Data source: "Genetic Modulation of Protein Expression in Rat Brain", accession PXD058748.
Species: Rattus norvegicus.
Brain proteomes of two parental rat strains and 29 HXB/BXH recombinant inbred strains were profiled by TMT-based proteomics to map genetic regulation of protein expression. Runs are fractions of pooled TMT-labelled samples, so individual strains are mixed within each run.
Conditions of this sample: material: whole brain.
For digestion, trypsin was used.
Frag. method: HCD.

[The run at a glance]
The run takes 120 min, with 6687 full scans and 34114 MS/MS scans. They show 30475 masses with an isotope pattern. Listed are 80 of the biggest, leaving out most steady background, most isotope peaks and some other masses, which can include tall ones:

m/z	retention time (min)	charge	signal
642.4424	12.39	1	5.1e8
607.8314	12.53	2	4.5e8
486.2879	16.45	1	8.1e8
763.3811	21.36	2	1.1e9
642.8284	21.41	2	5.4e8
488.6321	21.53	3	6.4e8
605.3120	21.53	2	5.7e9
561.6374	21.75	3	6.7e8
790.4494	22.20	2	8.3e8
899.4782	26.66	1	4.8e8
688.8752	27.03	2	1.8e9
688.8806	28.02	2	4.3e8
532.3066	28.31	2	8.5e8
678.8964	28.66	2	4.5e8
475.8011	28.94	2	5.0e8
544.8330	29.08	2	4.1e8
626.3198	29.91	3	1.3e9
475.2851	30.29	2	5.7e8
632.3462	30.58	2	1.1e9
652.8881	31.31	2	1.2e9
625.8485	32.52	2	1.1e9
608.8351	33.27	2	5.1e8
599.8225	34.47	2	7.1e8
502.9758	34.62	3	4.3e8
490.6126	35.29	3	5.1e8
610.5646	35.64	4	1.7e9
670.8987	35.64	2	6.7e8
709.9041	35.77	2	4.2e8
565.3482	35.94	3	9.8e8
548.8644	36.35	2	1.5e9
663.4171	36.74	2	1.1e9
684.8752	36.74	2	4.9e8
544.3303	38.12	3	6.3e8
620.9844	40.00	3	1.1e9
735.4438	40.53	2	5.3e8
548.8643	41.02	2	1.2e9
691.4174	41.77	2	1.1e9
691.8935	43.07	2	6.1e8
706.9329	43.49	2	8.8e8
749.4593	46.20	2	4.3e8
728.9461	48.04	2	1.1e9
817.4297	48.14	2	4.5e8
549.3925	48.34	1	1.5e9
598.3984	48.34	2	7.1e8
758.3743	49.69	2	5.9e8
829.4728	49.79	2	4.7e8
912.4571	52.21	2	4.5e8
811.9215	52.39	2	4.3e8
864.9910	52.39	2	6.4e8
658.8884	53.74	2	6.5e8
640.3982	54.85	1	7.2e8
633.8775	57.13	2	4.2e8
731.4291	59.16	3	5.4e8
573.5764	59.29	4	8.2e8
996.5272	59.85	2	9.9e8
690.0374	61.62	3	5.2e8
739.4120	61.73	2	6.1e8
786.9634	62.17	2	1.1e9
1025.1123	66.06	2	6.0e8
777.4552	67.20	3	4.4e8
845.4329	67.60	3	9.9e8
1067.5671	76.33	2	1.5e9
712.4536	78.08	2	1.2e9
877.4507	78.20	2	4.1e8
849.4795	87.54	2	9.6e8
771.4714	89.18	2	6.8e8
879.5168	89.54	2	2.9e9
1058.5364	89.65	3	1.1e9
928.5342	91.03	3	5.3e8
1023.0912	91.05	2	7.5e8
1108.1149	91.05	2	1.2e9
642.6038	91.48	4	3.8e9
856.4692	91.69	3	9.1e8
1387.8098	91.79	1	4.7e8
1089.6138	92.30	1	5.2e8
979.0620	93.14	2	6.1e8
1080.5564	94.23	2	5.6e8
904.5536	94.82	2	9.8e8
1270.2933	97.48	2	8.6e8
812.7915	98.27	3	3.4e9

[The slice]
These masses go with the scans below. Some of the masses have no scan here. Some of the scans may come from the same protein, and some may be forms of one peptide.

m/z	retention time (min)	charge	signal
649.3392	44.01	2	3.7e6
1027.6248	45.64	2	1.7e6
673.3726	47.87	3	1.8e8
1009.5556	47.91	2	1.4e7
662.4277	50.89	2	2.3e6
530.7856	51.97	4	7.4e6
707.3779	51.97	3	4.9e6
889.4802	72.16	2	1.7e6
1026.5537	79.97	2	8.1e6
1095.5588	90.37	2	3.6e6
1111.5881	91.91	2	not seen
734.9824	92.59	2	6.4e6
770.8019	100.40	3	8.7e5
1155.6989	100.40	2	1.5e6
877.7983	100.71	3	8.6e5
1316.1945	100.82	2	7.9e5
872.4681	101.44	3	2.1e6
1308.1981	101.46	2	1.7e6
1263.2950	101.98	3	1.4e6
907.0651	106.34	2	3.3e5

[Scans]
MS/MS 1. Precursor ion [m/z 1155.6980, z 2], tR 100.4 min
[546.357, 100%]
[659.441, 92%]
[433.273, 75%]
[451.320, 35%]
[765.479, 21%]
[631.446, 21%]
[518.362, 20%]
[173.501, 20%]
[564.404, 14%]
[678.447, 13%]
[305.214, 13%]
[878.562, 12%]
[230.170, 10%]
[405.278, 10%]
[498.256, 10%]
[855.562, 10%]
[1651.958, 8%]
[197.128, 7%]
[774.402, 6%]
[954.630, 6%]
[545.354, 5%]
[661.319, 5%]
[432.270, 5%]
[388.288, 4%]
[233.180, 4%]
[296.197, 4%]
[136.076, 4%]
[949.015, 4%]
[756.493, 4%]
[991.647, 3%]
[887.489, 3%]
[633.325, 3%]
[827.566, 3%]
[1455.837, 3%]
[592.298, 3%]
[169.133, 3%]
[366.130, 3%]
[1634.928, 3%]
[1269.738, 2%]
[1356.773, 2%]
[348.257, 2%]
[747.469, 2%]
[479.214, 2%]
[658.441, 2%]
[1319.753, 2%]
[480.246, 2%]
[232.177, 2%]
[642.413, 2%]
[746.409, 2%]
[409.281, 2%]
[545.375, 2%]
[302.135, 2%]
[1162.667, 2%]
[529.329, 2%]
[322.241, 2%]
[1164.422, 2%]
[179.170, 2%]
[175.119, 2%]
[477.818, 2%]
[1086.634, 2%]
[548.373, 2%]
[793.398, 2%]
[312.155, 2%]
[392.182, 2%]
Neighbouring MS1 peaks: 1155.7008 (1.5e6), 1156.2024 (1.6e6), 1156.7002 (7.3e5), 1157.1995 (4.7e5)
Peak labels: [(136.076, "imm(Y)"), (169.133, "internal PV-CO"), (197.128, "internal PV"), (296.197, "internal PVV"), (302.135, "internal VSD"), (305.214, "intact tag"), (366.130, "internal SDY"), (392.182, "internal DYL"), (405.278, "a1"), (409.281, "internal IPVV"), (433.273, "b1"), (451.320, "y1"), (479.214, "internal SDYL"), (498.256, "internal PVVSD"), (518.362, "a2"), (529.329, "b2-NH3"), (546.357, "b2"), (564.404, "y2"), (631.446, "a3"), (642.413, "b3-NH3"), (659.441, "b3"), (661.319, "internal PVVSDY"), (678.447, "y3"), (747.469, "y4-H2O"), (756.493, "b4"), (765.479, "y4"), (827.566, "a5"), (855.562, "b5"), (878.562, "y5"), (954.630, "b6"), (991.647, "y6"), (1269.738, "y8"), (1319.753, "b9"), (1356.773, "y9"), (1455.837, "y10"), (1634.928, "y12-NH3"), (1651.958, "y12")]
Call: [+304.2071]-QLIPVVSDYLLSNLK[+304.2071]
Confidence: 99%
From: Huntingtin (Htt, P51111)

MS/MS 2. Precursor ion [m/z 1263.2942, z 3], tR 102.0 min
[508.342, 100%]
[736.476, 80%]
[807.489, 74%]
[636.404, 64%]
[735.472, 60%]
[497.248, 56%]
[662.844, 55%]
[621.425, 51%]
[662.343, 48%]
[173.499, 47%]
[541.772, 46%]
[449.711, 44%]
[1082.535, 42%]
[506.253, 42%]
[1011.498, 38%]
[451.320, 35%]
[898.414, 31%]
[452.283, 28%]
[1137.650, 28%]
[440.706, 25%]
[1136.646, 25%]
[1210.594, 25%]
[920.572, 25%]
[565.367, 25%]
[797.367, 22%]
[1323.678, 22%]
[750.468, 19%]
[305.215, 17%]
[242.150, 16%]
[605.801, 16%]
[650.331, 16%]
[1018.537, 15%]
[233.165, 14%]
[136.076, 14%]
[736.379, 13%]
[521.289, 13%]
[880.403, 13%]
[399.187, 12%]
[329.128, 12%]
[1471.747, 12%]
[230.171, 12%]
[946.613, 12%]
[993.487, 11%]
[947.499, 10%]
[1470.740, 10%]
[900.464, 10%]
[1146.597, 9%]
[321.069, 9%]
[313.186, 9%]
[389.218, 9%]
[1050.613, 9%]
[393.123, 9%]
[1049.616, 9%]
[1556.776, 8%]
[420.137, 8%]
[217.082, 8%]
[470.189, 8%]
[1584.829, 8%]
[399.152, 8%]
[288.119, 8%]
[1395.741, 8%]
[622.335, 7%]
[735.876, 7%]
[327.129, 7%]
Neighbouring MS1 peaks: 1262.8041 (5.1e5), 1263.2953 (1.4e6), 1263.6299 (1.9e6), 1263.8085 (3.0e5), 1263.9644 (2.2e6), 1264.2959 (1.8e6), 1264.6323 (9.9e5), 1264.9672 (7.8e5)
Peak labels: [(136.076, "imm(Y)"), (217.082, "internal SE"), (242.150, "internal QL"), (288.119, "internal SEA"), (305.215, "intact tag"), (313.186, "internal LAQ"), (321.069, "internal C[+57.0215]C[+57.0215]"), (389.218, "internal QLF"), (420.137, "internal C[+57.0215]C[+57.0215]V"), (451.320, "y1"), (508.342, "y2"), (521.289, "b2"), (621.425, "y3"), (622.335, "a3"), (650.331, "b3"), (750.468, "y4"), (797.367, "b4"), (807.489, "y5"), (880.403, "b5-H2O"), (898.414, "b5"), (920.572, "y6"), (947.499, "b6-CH4SO"), (993.487, "b6-H2O"), (1011.498, "b6"), (1018.537, "b7-CH4SO"), (1049.616, "y7"), (1050.613, "y7 iso1"), (1082.535, "b7"), (1136.646, "y8"), (1137.650, "y8 iso1"), (1146.597, "b8-CH4SO"), (1210.594, "b8"), (1323.678, "b9"), (1395.741, "y10"), (1470.740, "b10"), (1471.747, "b10 iso1")]
Call: [+304.2071]-SEEM[+15.9949]TLAQLFLQSEAAYC[+57.0215]C[+57.0215]VSELGELGK[+304.2071]
Confidence: 99%
From: a variant or close relative of V-type proton ATPase 116 kDa subunit a 1 (Atp6v0a1, P25286)

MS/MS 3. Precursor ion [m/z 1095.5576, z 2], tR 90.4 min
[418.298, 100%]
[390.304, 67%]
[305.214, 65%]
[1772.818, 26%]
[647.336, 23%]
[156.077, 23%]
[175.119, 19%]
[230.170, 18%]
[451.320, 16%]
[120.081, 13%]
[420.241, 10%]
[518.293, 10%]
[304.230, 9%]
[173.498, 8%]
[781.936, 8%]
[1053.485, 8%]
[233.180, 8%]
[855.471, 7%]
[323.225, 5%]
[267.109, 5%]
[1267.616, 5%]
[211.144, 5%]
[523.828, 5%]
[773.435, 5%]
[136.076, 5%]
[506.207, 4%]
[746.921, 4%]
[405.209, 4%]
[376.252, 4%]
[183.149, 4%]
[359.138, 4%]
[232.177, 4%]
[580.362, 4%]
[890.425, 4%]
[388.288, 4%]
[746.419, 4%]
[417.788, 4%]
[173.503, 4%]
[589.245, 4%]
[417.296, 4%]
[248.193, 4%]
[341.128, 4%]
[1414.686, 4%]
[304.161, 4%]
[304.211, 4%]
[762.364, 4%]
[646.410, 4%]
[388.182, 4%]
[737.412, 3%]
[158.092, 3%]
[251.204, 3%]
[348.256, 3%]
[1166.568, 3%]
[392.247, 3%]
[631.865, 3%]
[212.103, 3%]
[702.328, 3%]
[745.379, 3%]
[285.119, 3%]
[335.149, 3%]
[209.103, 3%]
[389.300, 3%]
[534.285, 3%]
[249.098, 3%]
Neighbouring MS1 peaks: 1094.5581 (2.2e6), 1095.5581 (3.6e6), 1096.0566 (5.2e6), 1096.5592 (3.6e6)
Peak labels: [(120.081, "imm(F)"), (136.076, "imm(Y)"), (158.092, "y1-NH3"), (175.119, "y1"), (304.161, "y2"), (305.214, "intact tag"), (341.128, "internal PTC[+57.0215]-H2O"), (359.138, "internal PTC[+57.0215]"), (388.182, "y3-NH3"), (390.304, "a1"), (405.209, "y3"), (418.298, "b1"), (506.207, "internal PTC[+57.0215]F"), (518.293, "y4"), (647.336, "y5"), (762.364, "y6"), (890.425, "y7"), (1053.485, "y8"), (1166.568, "y9"), (1267.616, "y10"), (1414.686, "y11"), (1772.818, "y14")]
Call: [+304.2071]-IPTC[+57.0215]FTLYQDEITER
Confidence: 99%
From: Autophagy protein 5 (Atg5, Q3MQ06)

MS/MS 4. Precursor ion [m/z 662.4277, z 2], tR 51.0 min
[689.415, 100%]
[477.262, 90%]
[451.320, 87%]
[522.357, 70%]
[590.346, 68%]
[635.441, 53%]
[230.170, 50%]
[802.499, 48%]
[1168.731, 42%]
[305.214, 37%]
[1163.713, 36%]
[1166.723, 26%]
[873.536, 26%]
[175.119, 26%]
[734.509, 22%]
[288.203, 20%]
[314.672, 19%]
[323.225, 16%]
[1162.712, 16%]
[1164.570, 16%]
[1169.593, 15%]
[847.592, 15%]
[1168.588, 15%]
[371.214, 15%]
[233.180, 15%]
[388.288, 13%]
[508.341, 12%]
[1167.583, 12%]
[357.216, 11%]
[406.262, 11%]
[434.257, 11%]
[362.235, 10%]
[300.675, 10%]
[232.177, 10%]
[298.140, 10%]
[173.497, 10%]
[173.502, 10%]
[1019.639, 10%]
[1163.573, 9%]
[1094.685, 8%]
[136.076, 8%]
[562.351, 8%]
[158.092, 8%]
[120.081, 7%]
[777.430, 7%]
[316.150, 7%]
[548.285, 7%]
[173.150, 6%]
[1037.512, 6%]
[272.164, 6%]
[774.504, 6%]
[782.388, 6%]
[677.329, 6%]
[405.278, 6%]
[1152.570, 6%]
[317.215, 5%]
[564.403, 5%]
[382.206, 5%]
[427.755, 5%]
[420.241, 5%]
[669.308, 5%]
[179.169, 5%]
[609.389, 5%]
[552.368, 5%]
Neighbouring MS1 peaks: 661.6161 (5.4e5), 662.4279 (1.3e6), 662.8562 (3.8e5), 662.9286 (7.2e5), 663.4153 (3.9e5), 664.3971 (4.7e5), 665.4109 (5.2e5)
Peak labels: [(305.214, "intact tag"), (362.235, "b1"), (451.320, "y1"), (477.262, "b2"), (522.357, "y2"), (562.351, "a3"), (590.346, "b3"), (635.441, "y3"), (689.415, "b4"), (734.509, "y4"), (774.504, "a5"), (802.499, "b5"), (847.592, "y5"), (873.536, "b6")]
Call: [+304.2071]-GDIVIAK[+304.2071]
Confidence: 50%
Also possible: [+304.2071]-GDIVLAK[+304.2071] [50%]
I/L variants: identical fragment masses.
From: Exosome complex component CSL4 (Exosc1, A6JH93)
Further peaks fit a co-eluting peptide: [+304.2071]-TLEEMELR [z=2] - y1 175.119, y2 288.203, y4 548.285, y5 677.329, b4 777.430, b6 1037.512

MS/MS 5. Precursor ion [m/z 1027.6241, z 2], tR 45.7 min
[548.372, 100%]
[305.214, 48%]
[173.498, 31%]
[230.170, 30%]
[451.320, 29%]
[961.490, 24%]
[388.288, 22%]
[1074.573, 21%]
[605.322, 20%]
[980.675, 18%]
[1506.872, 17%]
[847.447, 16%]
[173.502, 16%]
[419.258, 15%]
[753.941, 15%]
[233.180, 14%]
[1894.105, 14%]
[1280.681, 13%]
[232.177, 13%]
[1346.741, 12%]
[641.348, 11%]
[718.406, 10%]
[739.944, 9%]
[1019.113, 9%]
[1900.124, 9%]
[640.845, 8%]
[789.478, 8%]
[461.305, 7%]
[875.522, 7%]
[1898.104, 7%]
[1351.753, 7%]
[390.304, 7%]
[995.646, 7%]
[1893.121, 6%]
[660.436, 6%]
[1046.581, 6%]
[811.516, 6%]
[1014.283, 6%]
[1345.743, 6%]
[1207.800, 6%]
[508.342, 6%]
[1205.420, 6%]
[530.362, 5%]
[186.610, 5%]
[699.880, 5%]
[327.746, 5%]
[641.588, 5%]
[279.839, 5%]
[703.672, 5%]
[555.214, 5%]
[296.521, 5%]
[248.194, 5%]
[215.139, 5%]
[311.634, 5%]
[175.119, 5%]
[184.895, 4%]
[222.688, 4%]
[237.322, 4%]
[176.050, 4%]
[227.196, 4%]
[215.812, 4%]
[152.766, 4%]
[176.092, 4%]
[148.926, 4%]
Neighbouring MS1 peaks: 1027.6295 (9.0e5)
Peak labels: [(305.214, "intact tag"), (419.258, "b1"), (451.320, "y1"), (530.362, "y2-H2O"), (548.372, "y2"), (605.322, "b3"), (660.436, "internal NIK[+304.2071]"), (718.406, "b4"), (753.941, "b8²⁺"), (789.478, "internal ENIK[+304.2071]"), (847.447, "b5"), (961.490, "b6"), (980.675, "y3"), (1019.113, "parent-NH3²⁺"), (1046.581, "a7"), (1074.573, "b7"), (1207.800, "y5"), (1506.872, "b8")]
Call: [+304.2071]-NGELENIK[+304.2071]PK[+304.2071]
Confidence: 99%
From: Platelet-activating factor acetylhydrolase IB subunit alpha2 (Pafah1b2, O35264)

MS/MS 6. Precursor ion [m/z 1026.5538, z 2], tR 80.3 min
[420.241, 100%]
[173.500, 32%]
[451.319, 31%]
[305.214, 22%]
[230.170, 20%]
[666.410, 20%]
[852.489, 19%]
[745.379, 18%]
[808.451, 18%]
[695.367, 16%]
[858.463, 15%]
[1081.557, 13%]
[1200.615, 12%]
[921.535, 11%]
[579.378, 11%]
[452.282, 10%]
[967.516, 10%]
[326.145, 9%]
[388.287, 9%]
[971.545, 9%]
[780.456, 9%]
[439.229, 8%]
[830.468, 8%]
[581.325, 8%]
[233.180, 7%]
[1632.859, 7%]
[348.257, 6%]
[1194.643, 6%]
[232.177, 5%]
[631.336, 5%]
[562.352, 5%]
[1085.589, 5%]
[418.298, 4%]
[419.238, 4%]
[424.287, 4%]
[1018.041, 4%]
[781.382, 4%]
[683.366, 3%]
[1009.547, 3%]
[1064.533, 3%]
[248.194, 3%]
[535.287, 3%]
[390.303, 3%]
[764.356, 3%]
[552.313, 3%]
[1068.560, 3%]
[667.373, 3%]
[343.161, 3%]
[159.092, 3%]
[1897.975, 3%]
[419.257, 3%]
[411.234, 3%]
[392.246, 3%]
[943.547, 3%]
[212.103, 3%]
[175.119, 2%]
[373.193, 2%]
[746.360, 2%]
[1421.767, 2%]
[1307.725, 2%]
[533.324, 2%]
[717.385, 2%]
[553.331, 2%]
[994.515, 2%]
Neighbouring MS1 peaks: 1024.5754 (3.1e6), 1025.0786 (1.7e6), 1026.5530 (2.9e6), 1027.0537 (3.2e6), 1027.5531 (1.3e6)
Peak labels: [(159.092, "imm(W)"), (212.103, "internal PN"), (305.214, "intact tag"), (326.145, "internal PNN"), (343.161, "internal LND"), (392.246, "a1"), (420.241, "b1"), (439.229, "internal PNNL"), (451.319, "y1"), (552.313, "internal PNNLL"), (562.352, "y2-NH3"), (579.378, "y2"), (631.336, "b3"), (666.410, "y3"), (717.385, "a4"), (745.379, "b4"), (830.468, "a5"), (852.489, "y4"), (858.463, "b5"), (943.547, "a6"), (967.516, "y5"), (971.545, "b6"), (1018.041, "parent-NH3²⁺"), (1064.533, "y6-NH3"), (1068.560, "b7-NH3"), (1081.557, "y6"), (1085.589, "b7"), (1194.643, "y7"), (1200.615, "b8"), (1307.725, "y8"), (1421.767, "y9"), (1632.859, "y11")]
Call: [+304.2071]-DPNNLLNDWSQK[+304.2071]
Confidence: 99%
From: 26S proteasome non-ATPase regulatory subunit 12 (Psmd12, Q5XIC6)

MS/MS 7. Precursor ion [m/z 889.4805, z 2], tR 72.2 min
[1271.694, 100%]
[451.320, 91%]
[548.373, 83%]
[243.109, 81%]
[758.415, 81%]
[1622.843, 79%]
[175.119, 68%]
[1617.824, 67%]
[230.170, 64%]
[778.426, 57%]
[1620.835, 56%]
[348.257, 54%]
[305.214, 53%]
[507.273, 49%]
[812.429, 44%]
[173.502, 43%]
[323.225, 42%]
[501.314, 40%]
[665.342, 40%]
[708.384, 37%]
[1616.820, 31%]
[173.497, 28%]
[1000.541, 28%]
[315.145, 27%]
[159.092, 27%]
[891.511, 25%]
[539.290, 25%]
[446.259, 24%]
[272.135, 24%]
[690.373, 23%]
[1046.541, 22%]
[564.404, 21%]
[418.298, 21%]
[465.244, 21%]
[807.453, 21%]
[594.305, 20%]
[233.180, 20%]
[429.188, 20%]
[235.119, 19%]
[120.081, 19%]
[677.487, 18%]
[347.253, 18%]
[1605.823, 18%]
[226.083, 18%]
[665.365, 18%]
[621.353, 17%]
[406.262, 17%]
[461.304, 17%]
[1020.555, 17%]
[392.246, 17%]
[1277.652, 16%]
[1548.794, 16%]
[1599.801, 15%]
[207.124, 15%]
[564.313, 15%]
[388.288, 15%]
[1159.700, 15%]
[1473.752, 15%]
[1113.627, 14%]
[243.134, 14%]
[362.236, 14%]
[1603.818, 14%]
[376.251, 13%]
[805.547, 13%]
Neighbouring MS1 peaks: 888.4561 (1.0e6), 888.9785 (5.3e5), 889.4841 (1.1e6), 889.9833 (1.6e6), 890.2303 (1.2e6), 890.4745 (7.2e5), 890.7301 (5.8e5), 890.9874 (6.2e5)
Peak labels: [(175.119, "y1"), (272.135, "y2-NH3"), (305.214, "intact tag"), (392.246, "b1"), (501.314, "y4"), (507.273, "b2"), (594.305, "b3"), (665.342, "b4"), (758.415, "y7"), (778.426, "b5"), (891.511, "b6"), (1000.541, "y9"), (1020.555, "b7"), (1113.627, "y10"), (1271.694, "y12"), (1277.652, "b10")]
Call: [+304.2071]-SDSALLEGAELVNR
Confidence: 99%
From: Huntingtin (Htt, P51111)

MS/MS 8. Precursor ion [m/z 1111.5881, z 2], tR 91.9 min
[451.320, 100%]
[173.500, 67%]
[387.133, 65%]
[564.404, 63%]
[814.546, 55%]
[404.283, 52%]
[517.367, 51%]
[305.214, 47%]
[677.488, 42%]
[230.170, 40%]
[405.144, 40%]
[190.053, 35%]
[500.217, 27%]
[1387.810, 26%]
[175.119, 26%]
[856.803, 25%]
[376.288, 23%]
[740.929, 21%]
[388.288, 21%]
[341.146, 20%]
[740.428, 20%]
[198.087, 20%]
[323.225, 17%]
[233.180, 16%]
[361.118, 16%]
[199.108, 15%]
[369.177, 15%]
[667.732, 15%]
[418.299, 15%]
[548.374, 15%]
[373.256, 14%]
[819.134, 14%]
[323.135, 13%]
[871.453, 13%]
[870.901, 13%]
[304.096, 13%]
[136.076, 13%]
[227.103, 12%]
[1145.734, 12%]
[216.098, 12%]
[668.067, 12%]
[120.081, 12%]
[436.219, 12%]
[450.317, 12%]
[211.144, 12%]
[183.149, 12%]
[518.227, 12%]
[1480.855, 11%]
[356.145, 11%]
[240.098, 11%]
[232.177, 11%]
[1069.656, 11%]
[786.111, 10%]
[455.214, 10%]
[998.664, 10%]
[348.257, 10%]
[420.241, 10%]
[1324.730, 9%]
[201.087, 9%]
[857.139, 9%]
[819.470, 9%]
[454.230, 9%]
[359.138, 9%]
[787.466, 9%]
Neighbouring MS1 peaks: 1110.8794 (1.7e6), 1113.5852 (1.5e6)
Peak labels: [(120.081, "imm(F)"), (190.053, "b1"), (240.098, "b2-CH4SO"), (304.096, "b2"), (305.214, "intact tag"), (341.146, "b3-CH4SO"), (387.133, "b3-H2O"), (405.144, "b3"), (451.320, "y1"), (454.230, "b4-CH4SO"), (500.217, "b4-H2O"), (518.227, "b4"), (564.404, "y2"), (677.488, "y3"), (814.546, "y4"), (998.664, "y6"), (1145.734, "y7")]
Call: [+42.0106]-M[+15.9949]NTLSEANGTFAIHLLK[+304.2071]
Confidence: 99%
From: Serpin family B member 9 (Serpinb9, A0A8I6A0T8)

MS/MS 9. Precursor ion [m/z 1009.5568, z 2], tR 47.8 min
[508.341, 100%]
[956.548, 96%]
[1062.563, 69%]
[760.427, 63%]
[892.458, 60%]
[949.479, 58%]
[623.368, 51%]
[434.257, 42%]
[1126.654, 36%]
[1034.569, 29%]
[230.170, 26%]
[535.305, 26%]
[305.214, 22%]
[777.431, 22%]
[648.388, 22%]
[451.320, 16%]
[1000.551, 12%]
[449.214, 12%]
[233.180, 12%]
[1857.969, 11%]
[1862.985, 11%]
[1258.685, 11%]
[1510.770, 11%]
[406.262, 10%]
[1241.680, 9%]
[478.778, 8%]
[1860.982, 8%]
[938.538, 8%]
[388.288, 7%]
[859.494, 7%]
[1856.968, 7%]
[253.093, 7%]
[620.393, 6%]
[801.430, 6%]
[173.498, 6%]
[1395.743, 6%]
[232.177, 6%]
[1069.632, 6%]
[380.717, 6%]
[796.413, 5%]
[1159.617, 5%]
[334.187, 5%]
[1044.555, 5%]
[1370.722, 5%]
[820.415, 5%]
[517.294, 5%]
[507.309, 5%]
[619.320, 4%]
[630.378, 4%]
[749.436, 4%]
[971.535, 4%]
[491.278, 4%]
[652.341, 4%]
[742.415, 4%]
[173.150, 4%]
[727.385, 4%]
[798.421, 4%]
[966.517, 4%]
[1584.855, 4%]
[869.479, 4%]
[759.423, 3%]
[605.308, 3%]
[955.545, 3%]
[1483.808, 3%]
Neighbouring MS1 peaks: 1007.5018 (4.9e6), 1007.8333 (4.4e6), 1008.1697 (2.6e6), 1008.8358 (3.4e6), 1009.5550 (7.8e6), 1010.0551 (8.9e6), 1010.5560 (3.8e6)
Peak labels: [(253.093, "internal HD"), (305.214, "intact tag"), (334.187, "internal PVH"), (406.262, "a1"), (434.257, "b1"), (449.214, "internal PVHD"), (451.320, "y1"), (478.778, "y6²⁺"), (507.309, "a2"), (508.341, "y2"), (517.294, "b2-H2O"), (535.305, "b2"), (620.393, "a3"), (623.368, "y3"), (630.378, "b3-H2O"), (648.388, "b3"), (742.415, "y4-H2O"), (749.436, "a4"), (759.423, "b4-H2O"), (760.427, "y4"), (777.431, "b4"), (859.494, "y5"), (892.458, "b5"), (938.538, "y6-H2O"), (949.479, "b6"), (956.548, "y6"), (1000.551, "parent-H2O²⁺"), (1034.569, "a7"), (1044.555, "b7-H2O"), (1062.563, "b7"), (1069.632, "y7"), (1126.654, "y8"), (1159.617, "b8"), (1241.680, "y9"), (1258.685, "b9"), (1370.722, "y10"), (1395.743, "b10"), (1483.808, "y11"), (1510.770, "b11"), (1584.855, "y12")]
Call: [+304.2071]-ETLEDGLPVHDGK[+304.2071]
Confidence: 99%
From: Heme oxygenase 2 (Hmox2, P23711)

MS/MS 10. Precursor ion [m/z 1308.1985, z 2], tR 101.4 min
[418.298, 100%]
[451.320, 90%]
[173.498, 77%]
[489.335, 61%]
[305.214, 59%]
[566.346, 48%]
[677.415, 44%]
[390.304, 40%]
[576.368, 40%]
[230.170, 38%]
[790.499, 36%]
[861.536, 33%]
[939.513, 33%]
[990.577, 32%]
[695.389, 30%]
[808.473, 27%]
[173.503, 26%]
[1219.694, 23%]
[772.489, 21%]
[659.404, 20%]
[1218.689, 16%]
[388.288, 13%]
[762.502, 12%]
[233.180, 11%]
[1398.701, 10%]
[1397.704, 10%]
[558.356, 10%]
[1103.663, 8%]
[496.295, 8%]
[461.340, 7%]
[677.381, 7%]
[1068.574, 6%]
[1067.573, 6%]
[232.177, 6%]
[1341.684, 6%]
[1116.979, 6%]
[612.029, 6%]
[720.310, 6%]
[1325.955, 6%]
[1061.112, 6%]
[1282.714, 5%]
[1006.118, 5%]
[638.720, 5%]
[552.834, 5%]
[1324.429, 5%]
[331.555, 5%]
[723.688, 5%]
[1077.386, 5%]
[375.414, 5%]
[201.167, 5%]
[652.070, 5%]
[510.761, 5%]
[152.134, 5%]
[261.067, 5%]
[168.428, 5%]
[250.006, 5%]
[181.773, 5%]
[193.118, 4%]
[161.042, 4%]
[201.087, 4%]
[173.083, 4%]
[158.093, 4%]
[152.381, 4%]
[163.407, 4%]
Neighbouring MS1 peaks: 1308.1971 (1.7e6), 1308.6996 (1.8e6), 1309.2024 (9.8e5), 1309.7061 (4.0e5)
Peak labels: [(201.087, "internal AE"), (305.214, "intact tag"), (390.304, "a1"), (418.298, "b1"), (451.320, "y1"), (461.340, "a2"), (489.335, "b2"), (558.356, "b3-H2O"), (566.346, "y2"), (576.368, "b3"), (659.404, "b4-H2O"), (677.381, "y3-H2O"), (677.415, "b4"), (695.389, "y3"), (762.502, "a5"), (772.489, "b5-H2O"), (790.499, "b5"), (808.473, "y4"), (861.536, "b6"), (939.513, "y5"), (990.577, "b7"), (1067.573, "y6"), (1068.574, "y6 iso1"), (1103.663, "b8"), (1218.689, "b9"), (1219.694, "b9 iso1"), (1397.704, "y9"), (1398.701, "y9 iso1")]
Call: [+304.2071]-LASTLAELDGC[+57.0215]LQMLEDK[+304.2071]
Confidence: 99%
From: glutathione transferase (Gstt3, A0A8I6GKZ0)

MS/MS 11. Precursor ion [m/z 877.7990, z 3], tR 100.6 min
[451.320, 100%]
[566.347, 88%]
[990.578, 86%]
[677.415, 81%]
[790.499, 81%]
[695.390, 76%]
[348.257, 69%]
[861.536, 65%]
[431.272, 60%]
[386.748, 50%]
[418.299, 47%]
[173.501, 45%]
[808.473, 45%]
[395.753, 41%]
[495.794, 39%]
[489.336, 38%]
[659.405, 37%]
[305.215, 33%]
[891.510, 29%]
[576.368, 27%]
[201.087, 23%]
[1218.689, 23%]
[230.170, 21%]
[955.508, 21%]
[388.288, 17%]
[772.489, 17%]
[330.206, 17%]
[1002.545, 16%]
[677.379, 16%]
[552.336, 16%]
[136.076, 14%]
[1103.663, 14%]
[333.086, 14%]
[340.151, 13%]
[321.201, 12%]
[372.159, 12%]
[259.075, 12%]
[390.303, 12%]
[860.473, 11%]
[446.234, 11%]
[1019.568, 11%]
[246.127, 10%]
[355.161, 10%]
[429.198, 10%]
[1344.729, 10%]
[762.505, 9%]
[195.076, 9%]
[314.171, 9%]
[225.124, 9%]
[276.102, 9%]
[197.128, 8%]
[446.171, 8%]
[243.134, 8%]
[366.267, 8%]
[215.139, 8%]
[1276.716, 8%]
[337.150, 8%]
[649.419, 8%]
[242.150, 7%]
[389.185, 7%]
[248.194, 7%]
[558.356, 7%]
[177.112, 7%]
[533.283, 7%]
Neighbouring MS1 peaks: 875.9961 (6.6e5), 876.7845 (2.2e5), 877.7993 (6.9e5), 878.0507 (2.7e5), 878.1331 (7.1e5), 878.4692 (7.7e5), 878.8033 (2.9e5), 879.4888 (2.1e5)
Against scan 10, the neutral mass is about 15.99 Da heavier. Recurring here: that scan's b6, b7, b8, b9, y1, y2, y3 and y4. Shifted by that mass: that scan's y5 to 955.508.
Peak labels: [(197.128, "internal TL-H2O"), (201.087, "internal AE"), (215.139, "internal TL"), (225.124, "internal EL-H2O"), (242.150, "internal LQ"), (243.134, "internal EL"), (276.102, "internal QM[+15.9949]"), (305.215, "intact tag"), (314.171, "internal LAE"), (333.086, "internal DGC[+57.0215]"), (389.185, "internal LQM[+15.9949]"), (390.303, "a1"), (418.299, "b1"), (429.198, "internal AELD"), (446.171, "internal LDGC[+57.0215]"), (451.320, "y1"), (489.336, "b2"), (533.283, "y6-H2O²⁺"), (558.356, "b3-H2O"), (566.347, "y2"), (576.368, "b3"), (649.419, "a4"), (659.405, "b4-H2O"), (677.379, "y3-H2O"), (677.415, "b4"), (695.390, "y3"), (762.505, "a5"), (772.489, "b5-H2O"), (790.499, "b5"), (808.473, "y4"), (861.536, "b6"), (891.510, "y5-CH4SO"), (955.508, "y5"), (990.578, "b7"), (1019.568, "y6-CH4SO"), (1103.663, "b8"), (1218.689, "b9")]
Call: [+304.2071]-LASTLAELDGC[+57.0215]LQM[+15.9949]LEDK[+304.2071]
Confidence: 99%
From: glutathione transferase (Gstt3, A0A8I6GKZ0)

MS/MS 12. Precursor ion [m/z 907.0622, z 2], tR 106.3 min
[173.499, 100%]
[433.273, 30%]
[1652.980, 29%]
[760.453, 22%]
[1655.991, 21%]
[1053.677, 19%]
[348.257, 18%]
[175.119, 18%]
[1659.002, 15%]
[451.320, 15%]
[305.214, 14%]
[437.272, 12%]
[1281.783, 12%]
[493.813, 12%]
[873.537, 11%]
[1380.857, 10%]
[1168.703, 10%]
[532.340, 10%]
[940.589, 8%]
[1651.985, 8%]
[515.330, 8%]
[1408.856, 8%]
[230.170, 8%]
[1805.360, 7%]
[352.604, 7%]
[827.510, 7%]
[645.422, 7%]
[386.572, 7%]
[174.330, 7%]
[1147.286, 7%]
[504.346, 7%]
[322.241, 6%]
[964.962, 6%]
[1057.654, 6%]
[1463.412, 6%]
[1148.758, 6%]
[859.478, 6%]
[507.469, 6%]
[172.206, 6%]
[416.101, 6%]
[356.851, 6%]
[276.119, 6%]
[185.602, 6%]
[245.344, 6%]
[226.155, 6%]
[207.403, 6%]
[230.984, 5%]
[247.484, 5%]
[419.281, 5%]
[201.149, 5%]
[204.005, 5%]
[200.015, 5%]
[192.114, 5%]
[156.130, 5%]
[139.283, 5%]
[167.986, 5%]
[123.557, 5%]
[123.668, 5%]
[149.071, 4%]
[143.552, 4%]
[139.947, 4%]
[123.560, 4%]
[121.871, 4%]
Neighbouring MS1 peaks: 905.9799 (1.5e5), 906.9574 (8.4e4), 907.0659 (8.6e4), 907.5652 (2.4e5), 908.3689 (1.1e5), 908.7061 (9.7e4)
Peak labels: [(175.119, "y1"), (305.214, "intact tag"), (433.273, "b1"), (504.346, "a2"), (515.330, "y4"), (532.340, "b2"), (645.422, "b3"), (760.453, "b4"), (827.510, "y7"), (873.537, "b5"), (940.589, "y8"), (1053.677, "y9"), (1057.654, "b7"), (1168.703, "y10"), (1281.783, "y11"), (1380.857, "y12")]
Call: [+304.2071]-QVLDLLAQLVQLR
Confidence: 99%
From: Huntingtin (Htt, P51111)

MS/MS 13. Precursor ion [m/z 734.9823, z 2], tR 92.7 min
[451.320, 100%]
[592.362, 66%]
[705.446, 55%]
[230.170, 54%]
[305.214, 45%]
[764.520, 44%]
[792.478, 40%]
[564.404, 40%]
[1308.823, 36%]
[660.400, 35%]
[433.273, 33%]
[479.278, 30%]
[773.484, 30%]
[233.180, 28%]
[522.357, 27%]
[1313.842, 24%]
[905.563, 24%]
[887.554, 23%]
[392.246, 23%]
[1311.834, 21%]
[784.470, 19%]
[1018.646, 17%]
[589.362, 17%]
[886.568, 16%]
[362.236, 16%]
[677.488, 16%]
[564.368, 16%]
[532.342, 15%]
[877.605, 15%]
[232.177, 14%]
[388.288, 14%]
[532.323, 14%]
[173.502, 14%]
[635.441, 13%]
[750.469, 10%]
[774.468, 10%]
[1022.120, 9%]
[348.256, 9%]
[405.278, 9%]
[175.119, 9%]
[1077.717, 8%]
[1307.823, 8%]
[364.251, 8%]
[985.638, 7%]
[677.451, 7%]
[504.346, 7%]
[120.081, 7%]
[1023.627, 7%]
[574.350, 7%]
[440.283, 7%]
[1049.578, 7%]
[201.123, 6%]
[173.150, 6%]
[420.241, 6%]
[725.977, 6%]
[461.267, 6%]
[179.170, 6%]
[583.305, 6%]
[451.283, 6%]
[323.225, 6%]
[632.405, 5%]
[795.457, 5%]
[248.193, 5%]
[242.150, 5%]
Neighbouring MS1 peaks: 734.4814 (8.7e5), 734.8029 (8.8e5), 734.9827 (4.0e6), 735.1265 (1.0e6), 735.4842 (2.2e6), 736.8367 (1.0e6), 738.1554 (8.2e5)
Peak labels: [(201.123, "internal SL"), (305.214, "intact tag"), (364.251, "a1"), (392.246, "b1"), (451.283, "a2"), (451.320, "y1"), (461.267, "b2-H2O"), (479.278, "b2"), (564.368, "a3"), (564.404, "y2"), (574.350, "b3-H2O"), (592.362, "b3"), (677.451, "a4"), (677.488, "y3"), (705.446, "b4"), (725.977, "parent-H2O²⁺"), (764.520, "y4"), (774.468, "b5-H2O"), (792.478, "b5"), (877.605, "y5"), (887.554, "b6-H2O"), (905.563, "b6"), (1018.646, "b7"), (1077.717, "y7")]
Call: [+304.2071]-SSLISLLK[+304.2071]
Confidence: 85%
Also possible: [+304.2071]-SSILSLIK[+304.2071] [10%]
I/L variants: identical fragment masses.
From: Eukaryotic translation initiation factor 4 gamma 2 (Eif4g2, A0ABZ3NNC4)

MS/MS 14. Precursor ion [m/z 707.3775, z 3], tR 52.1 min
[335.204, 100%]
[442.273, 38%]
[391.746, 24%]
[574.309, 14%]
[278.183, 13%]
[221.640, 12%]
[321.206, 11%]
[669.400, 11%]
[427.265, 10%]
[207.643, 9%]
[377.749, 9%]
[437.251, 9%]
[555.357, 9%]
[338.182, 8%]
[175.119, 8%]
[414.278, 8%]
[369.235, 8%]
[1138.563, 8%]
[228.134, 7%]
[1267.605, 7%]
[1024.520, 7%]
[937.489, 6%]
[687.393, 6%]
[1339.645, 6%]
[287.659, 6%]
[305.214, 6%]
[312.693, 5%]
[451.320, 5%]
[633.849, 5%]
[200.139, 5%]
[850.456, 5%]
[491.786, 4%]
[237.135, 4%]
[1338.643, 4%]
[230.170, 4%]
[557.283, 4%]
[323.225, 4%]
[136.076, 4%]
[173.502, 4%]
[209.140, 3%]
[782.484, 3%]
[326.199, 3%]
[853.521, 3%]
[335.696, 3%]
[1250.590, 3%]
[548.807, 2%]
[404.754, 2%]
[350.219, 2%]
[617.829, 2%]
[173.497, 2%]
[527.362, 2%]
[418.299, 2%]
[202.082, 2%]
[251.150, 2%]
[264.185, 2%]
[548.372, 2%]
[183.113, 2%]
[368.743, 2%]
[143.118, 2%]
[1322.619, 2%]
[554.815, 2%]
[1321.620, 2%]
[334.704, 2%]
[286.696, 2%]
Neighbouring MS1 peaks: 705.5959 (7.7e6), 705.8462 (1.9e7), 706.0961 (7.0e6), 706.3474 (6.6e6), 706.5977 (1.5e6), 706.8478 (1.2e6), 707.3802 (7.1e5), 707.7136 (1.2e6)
Peak labels: [(136.076, "imm(Y)"), (175.119, "y1"), (200.139, "internal LN-CO"), (202.082, "internal NS"), (209.140, "internal HV-CO"), (221.640, "b1²⁺"), (228.134, "internal LN"), (237.135, "internal HV"), (251.150, "internal IH"), (278.183, "b2²⁺"), (287.659, "y4²⁺"), (305.214, "intact tag"), (326.199, "b3-H2O²⁺"), (335.204, "b3²⁺"), (338.182, "y2"), (350.219, "internal IHV"), (391.746, "b4²⁺"), (414.278, "a1"), (427.265, "b5²⁺"), (437.251, "y3"), (442.273, "b1"), (491.786, "b6²⁺"), (527.362, "a2"), (548.807, "b7²⁺"), (555.357, "b2"), (557.283, "y4-NH3"), (574.309, "y4"), (669.400, "b3"), (687.393, "y5"), (782.484, "b4"), (850.456, "y6"), (853.521, "b5"), (937.489, "y7"), (1024.520, "y8"), (1138.563, "y9"), (1250.590, "y10-NH3"), (1267.605, "y10"), (1321.620, "y11-NH3"), (1322.619, "y11-NH3 iso1"), (1338.643, "y11"), (1339.645, "y11 iso1")]
Call: [+304.2071]-HLNLAENSSYIHVYR
Confidence: 99%
From: Protein kinase C and casein kinase substrate in neurons protein 1 (Pacsin1, Q9Z0W5)

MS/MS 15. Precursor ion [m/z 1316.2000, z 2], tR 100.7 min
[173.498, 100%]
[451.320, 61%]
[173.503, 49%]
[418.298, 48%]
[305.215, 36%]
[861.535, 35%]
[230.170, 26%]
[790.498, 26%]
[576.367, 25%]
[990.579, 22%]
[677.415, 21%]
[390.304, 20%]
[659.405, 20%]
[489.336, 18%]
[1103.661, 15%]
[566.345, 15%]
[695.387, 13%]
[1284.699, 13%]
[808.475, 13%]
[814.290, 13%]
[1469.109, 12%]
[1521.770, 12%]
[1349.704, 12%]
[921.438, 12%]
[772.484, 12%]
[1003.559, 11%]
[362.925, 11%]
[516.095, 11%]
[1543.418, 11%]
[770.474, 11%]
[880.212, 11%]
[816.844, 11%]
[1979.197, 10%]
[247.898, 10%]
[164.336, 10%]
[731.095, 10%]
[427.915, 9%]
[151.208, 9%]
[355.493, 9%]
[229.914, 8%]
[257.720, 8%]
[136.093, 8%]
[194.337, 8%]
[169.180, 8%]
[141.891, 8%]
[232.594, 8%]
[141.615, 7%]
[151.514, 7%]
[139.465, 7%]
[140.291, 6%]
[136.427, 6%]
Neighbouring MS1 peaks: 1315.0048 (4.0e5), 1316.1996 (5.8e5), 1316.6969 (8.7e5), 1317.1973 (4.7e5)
Same neutral mass as scan 11, in a different charge state and at about the same time. The peaks in common include that scan's b5, b6, b7, b8, y1, y2, y3 and y4.
Peak labels: [(305.215, "intact tag"), (390.304, "a1"), (418.298, "b1"), (451.320, "y1"), (489.336, "b2"), (566.345, "y2"), (576.367, "b3"), (659.405, "b4-H2O"), (677.415, "b4"), (695.387, "y3"), (772.484, "b5-H2O"), (790.498, "b5"), (808.475, "y4"), (861.535, "b6"), (990.579, "b7"), (1103.661, "b8"), (1349.704, "y9-CH4SO")]
Call: [+304.2071]-LASTLAELDGC[+57.0215]LQM[+15.9949]LEDK[+304.2071]
Confidence: 99%
From: glutathione transferase (Gstt3, A0A8I6GKZ0)

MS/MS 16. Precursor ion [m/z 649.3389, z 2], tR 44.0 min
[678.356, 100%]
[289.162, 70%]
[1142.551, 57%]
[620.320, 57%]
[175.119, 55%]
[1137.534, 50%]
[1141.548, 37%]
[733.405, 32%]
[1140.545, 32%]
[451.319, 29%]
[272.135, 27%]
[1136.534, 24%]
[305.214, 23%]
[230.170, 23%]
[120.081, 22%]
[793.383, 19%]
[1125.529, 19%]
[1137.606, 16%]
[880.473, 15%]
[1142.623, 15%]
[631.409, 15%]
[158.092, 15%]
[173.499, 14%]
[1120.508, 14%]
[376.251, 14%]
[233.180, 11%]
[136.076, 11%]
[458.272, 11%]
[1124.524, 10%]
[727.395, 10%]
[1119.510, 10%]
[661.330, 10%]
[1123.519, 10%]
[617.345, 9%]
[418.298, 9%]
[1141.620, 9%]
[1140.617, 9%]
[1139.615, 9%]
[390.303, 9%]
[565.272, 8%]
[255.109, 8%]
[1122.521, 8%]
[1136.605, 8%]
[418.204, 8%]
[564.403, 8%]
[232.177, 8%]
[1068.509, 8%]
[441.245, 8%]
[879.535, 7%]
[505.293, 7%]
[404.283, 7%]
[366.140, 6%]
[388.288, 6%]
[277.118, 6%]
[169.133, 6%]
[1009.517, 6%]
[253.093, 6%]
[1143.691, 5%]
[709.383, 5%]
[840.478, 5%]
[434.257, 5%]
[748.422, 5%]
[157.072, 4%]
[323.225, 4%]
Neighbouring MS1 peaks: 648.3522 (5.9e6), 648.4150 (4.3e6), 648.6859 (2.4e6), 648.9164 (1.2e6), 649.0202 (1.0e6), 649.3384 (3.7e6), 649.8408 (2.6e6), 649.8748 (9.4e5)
Peak labels: [(120.081, "imm(F)"), (158.092, "y1-NH3"), (175.119, "y1"), (272.135, "y2-NH3"), (277.118, "internal FE"), (289.162, "y2"), (305.214, "intact tag"), (376.251, "b1"), (418.204, "y3"), (505.293, "b2"), (565.272, "y4"), (620.320, "b3"), (661.330, "y5-NH3"), (678.356, "y5"), (733.405, "b4"), (793.383, "y6"), (880.473, "b5"), (1009.517, "b6")]
Call: [+304.2071]-AEDLFENR
Confidence: 99%
From: La ribonucleoprotein 4B (Larp4b, A0A8I6AUI4)

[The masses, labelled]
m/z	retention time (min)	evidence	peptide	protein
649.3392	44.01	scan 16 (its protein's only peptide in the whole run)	[+304.2071]-AEDLFENR	Larp4b (rests on one peptide)
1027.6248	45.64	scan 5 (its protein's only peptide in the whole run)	[+304.2071]-NGELENIK[+304.2071]PK[+304.2071]	Pafah1b2 (rests on one peptide)
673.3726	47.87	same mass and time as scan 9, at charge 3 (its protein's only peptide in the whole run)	[+304.2071]-ETLEDGLPVHDGK[+304.2071]	Hmox2 (rests on one peptide)
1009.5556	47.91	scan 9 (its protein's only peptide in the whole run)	[+304.2071]-ETLEDGLPVHDGK[+304.2071]	Hmox2 (rests on one peptide)
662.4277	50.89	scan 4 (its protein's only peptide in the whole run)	[+304.2071]-GDIVIAK[+304.2071] (I or L uncertain)	Exosc1 (rests on one peptide)
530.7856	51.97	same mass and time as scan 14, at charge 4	[+304.2071]-HLNLAENSSYIHVYR	Pacsin1
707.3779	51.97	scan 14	[+304.2071]-HLNLAENSSYIHVYR	Pacsin1
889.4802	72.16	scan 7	[+304.2071]-SDSALLEGAELVNR	Htt
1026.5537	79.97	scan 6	[+304.2071]-DPNNLLNDWSQK[+304.2071]	Psmd12
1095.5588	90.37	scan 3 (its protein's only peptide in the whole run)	[+304.2071]-IPTC[+57.0215]FTLYQDEITER	Atg5 (rests on one peptide)
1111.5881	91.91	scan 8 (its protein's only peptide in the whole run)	[+42.0106]-M[+15.9949]NTLSEANGTFAIHLLK[+304.2071]	Serpinb9 (rests on one peptide)
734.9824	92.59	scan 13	[+304.2071]-SSLISLLK[+304.2071]	Eif4g2
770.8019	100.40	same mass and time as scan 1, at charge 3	[+304.2071]-QLIPVVSDYLLSNLK[+304.2071]	Htt
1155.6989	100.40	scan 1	[+304.2071]-QLIPVVSDYLLSNLK[+304.2071]	Htt
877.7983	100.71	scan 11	[+304.2071]-LASTLAELDGC[+57.0215]LQM[+15.9949]LEDK[+304.2071]	Gstt3
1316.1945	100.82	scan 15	[+304.2071]-LASTLAELDGC[+57.0215]LQM[+15.9949]LEDK[+304.2071]	Gstt3
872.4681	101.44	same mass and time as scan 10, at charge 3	[+304.2071]-LASTLAELDGC[+57.0215]LQMLEDK[+304.2071]	Gstt3
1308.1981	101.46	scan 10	[+304.2071]-LASTLAELDGC[+57.0215]LQMLEDK[+304.2071]	Gstt3
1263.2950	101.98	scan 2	[+304.2071]-SEEM[+15.9949]TLAQLFLQSEAAYC[+57.0215]C[+57.0215]VSELGELGK[+304.2071]	a variant or close relative of Atp6v0a1
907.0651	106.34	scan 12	[+304.2071]-QVLDLLAQLVQLR	Htt

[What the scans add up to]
- Scans 1, 7 and 12: 3 peptides of Huntingtin (Htt, P51111). These scans cover residues 1418-1430, 2082-2095 and 2769-2783 of its 3110 residues.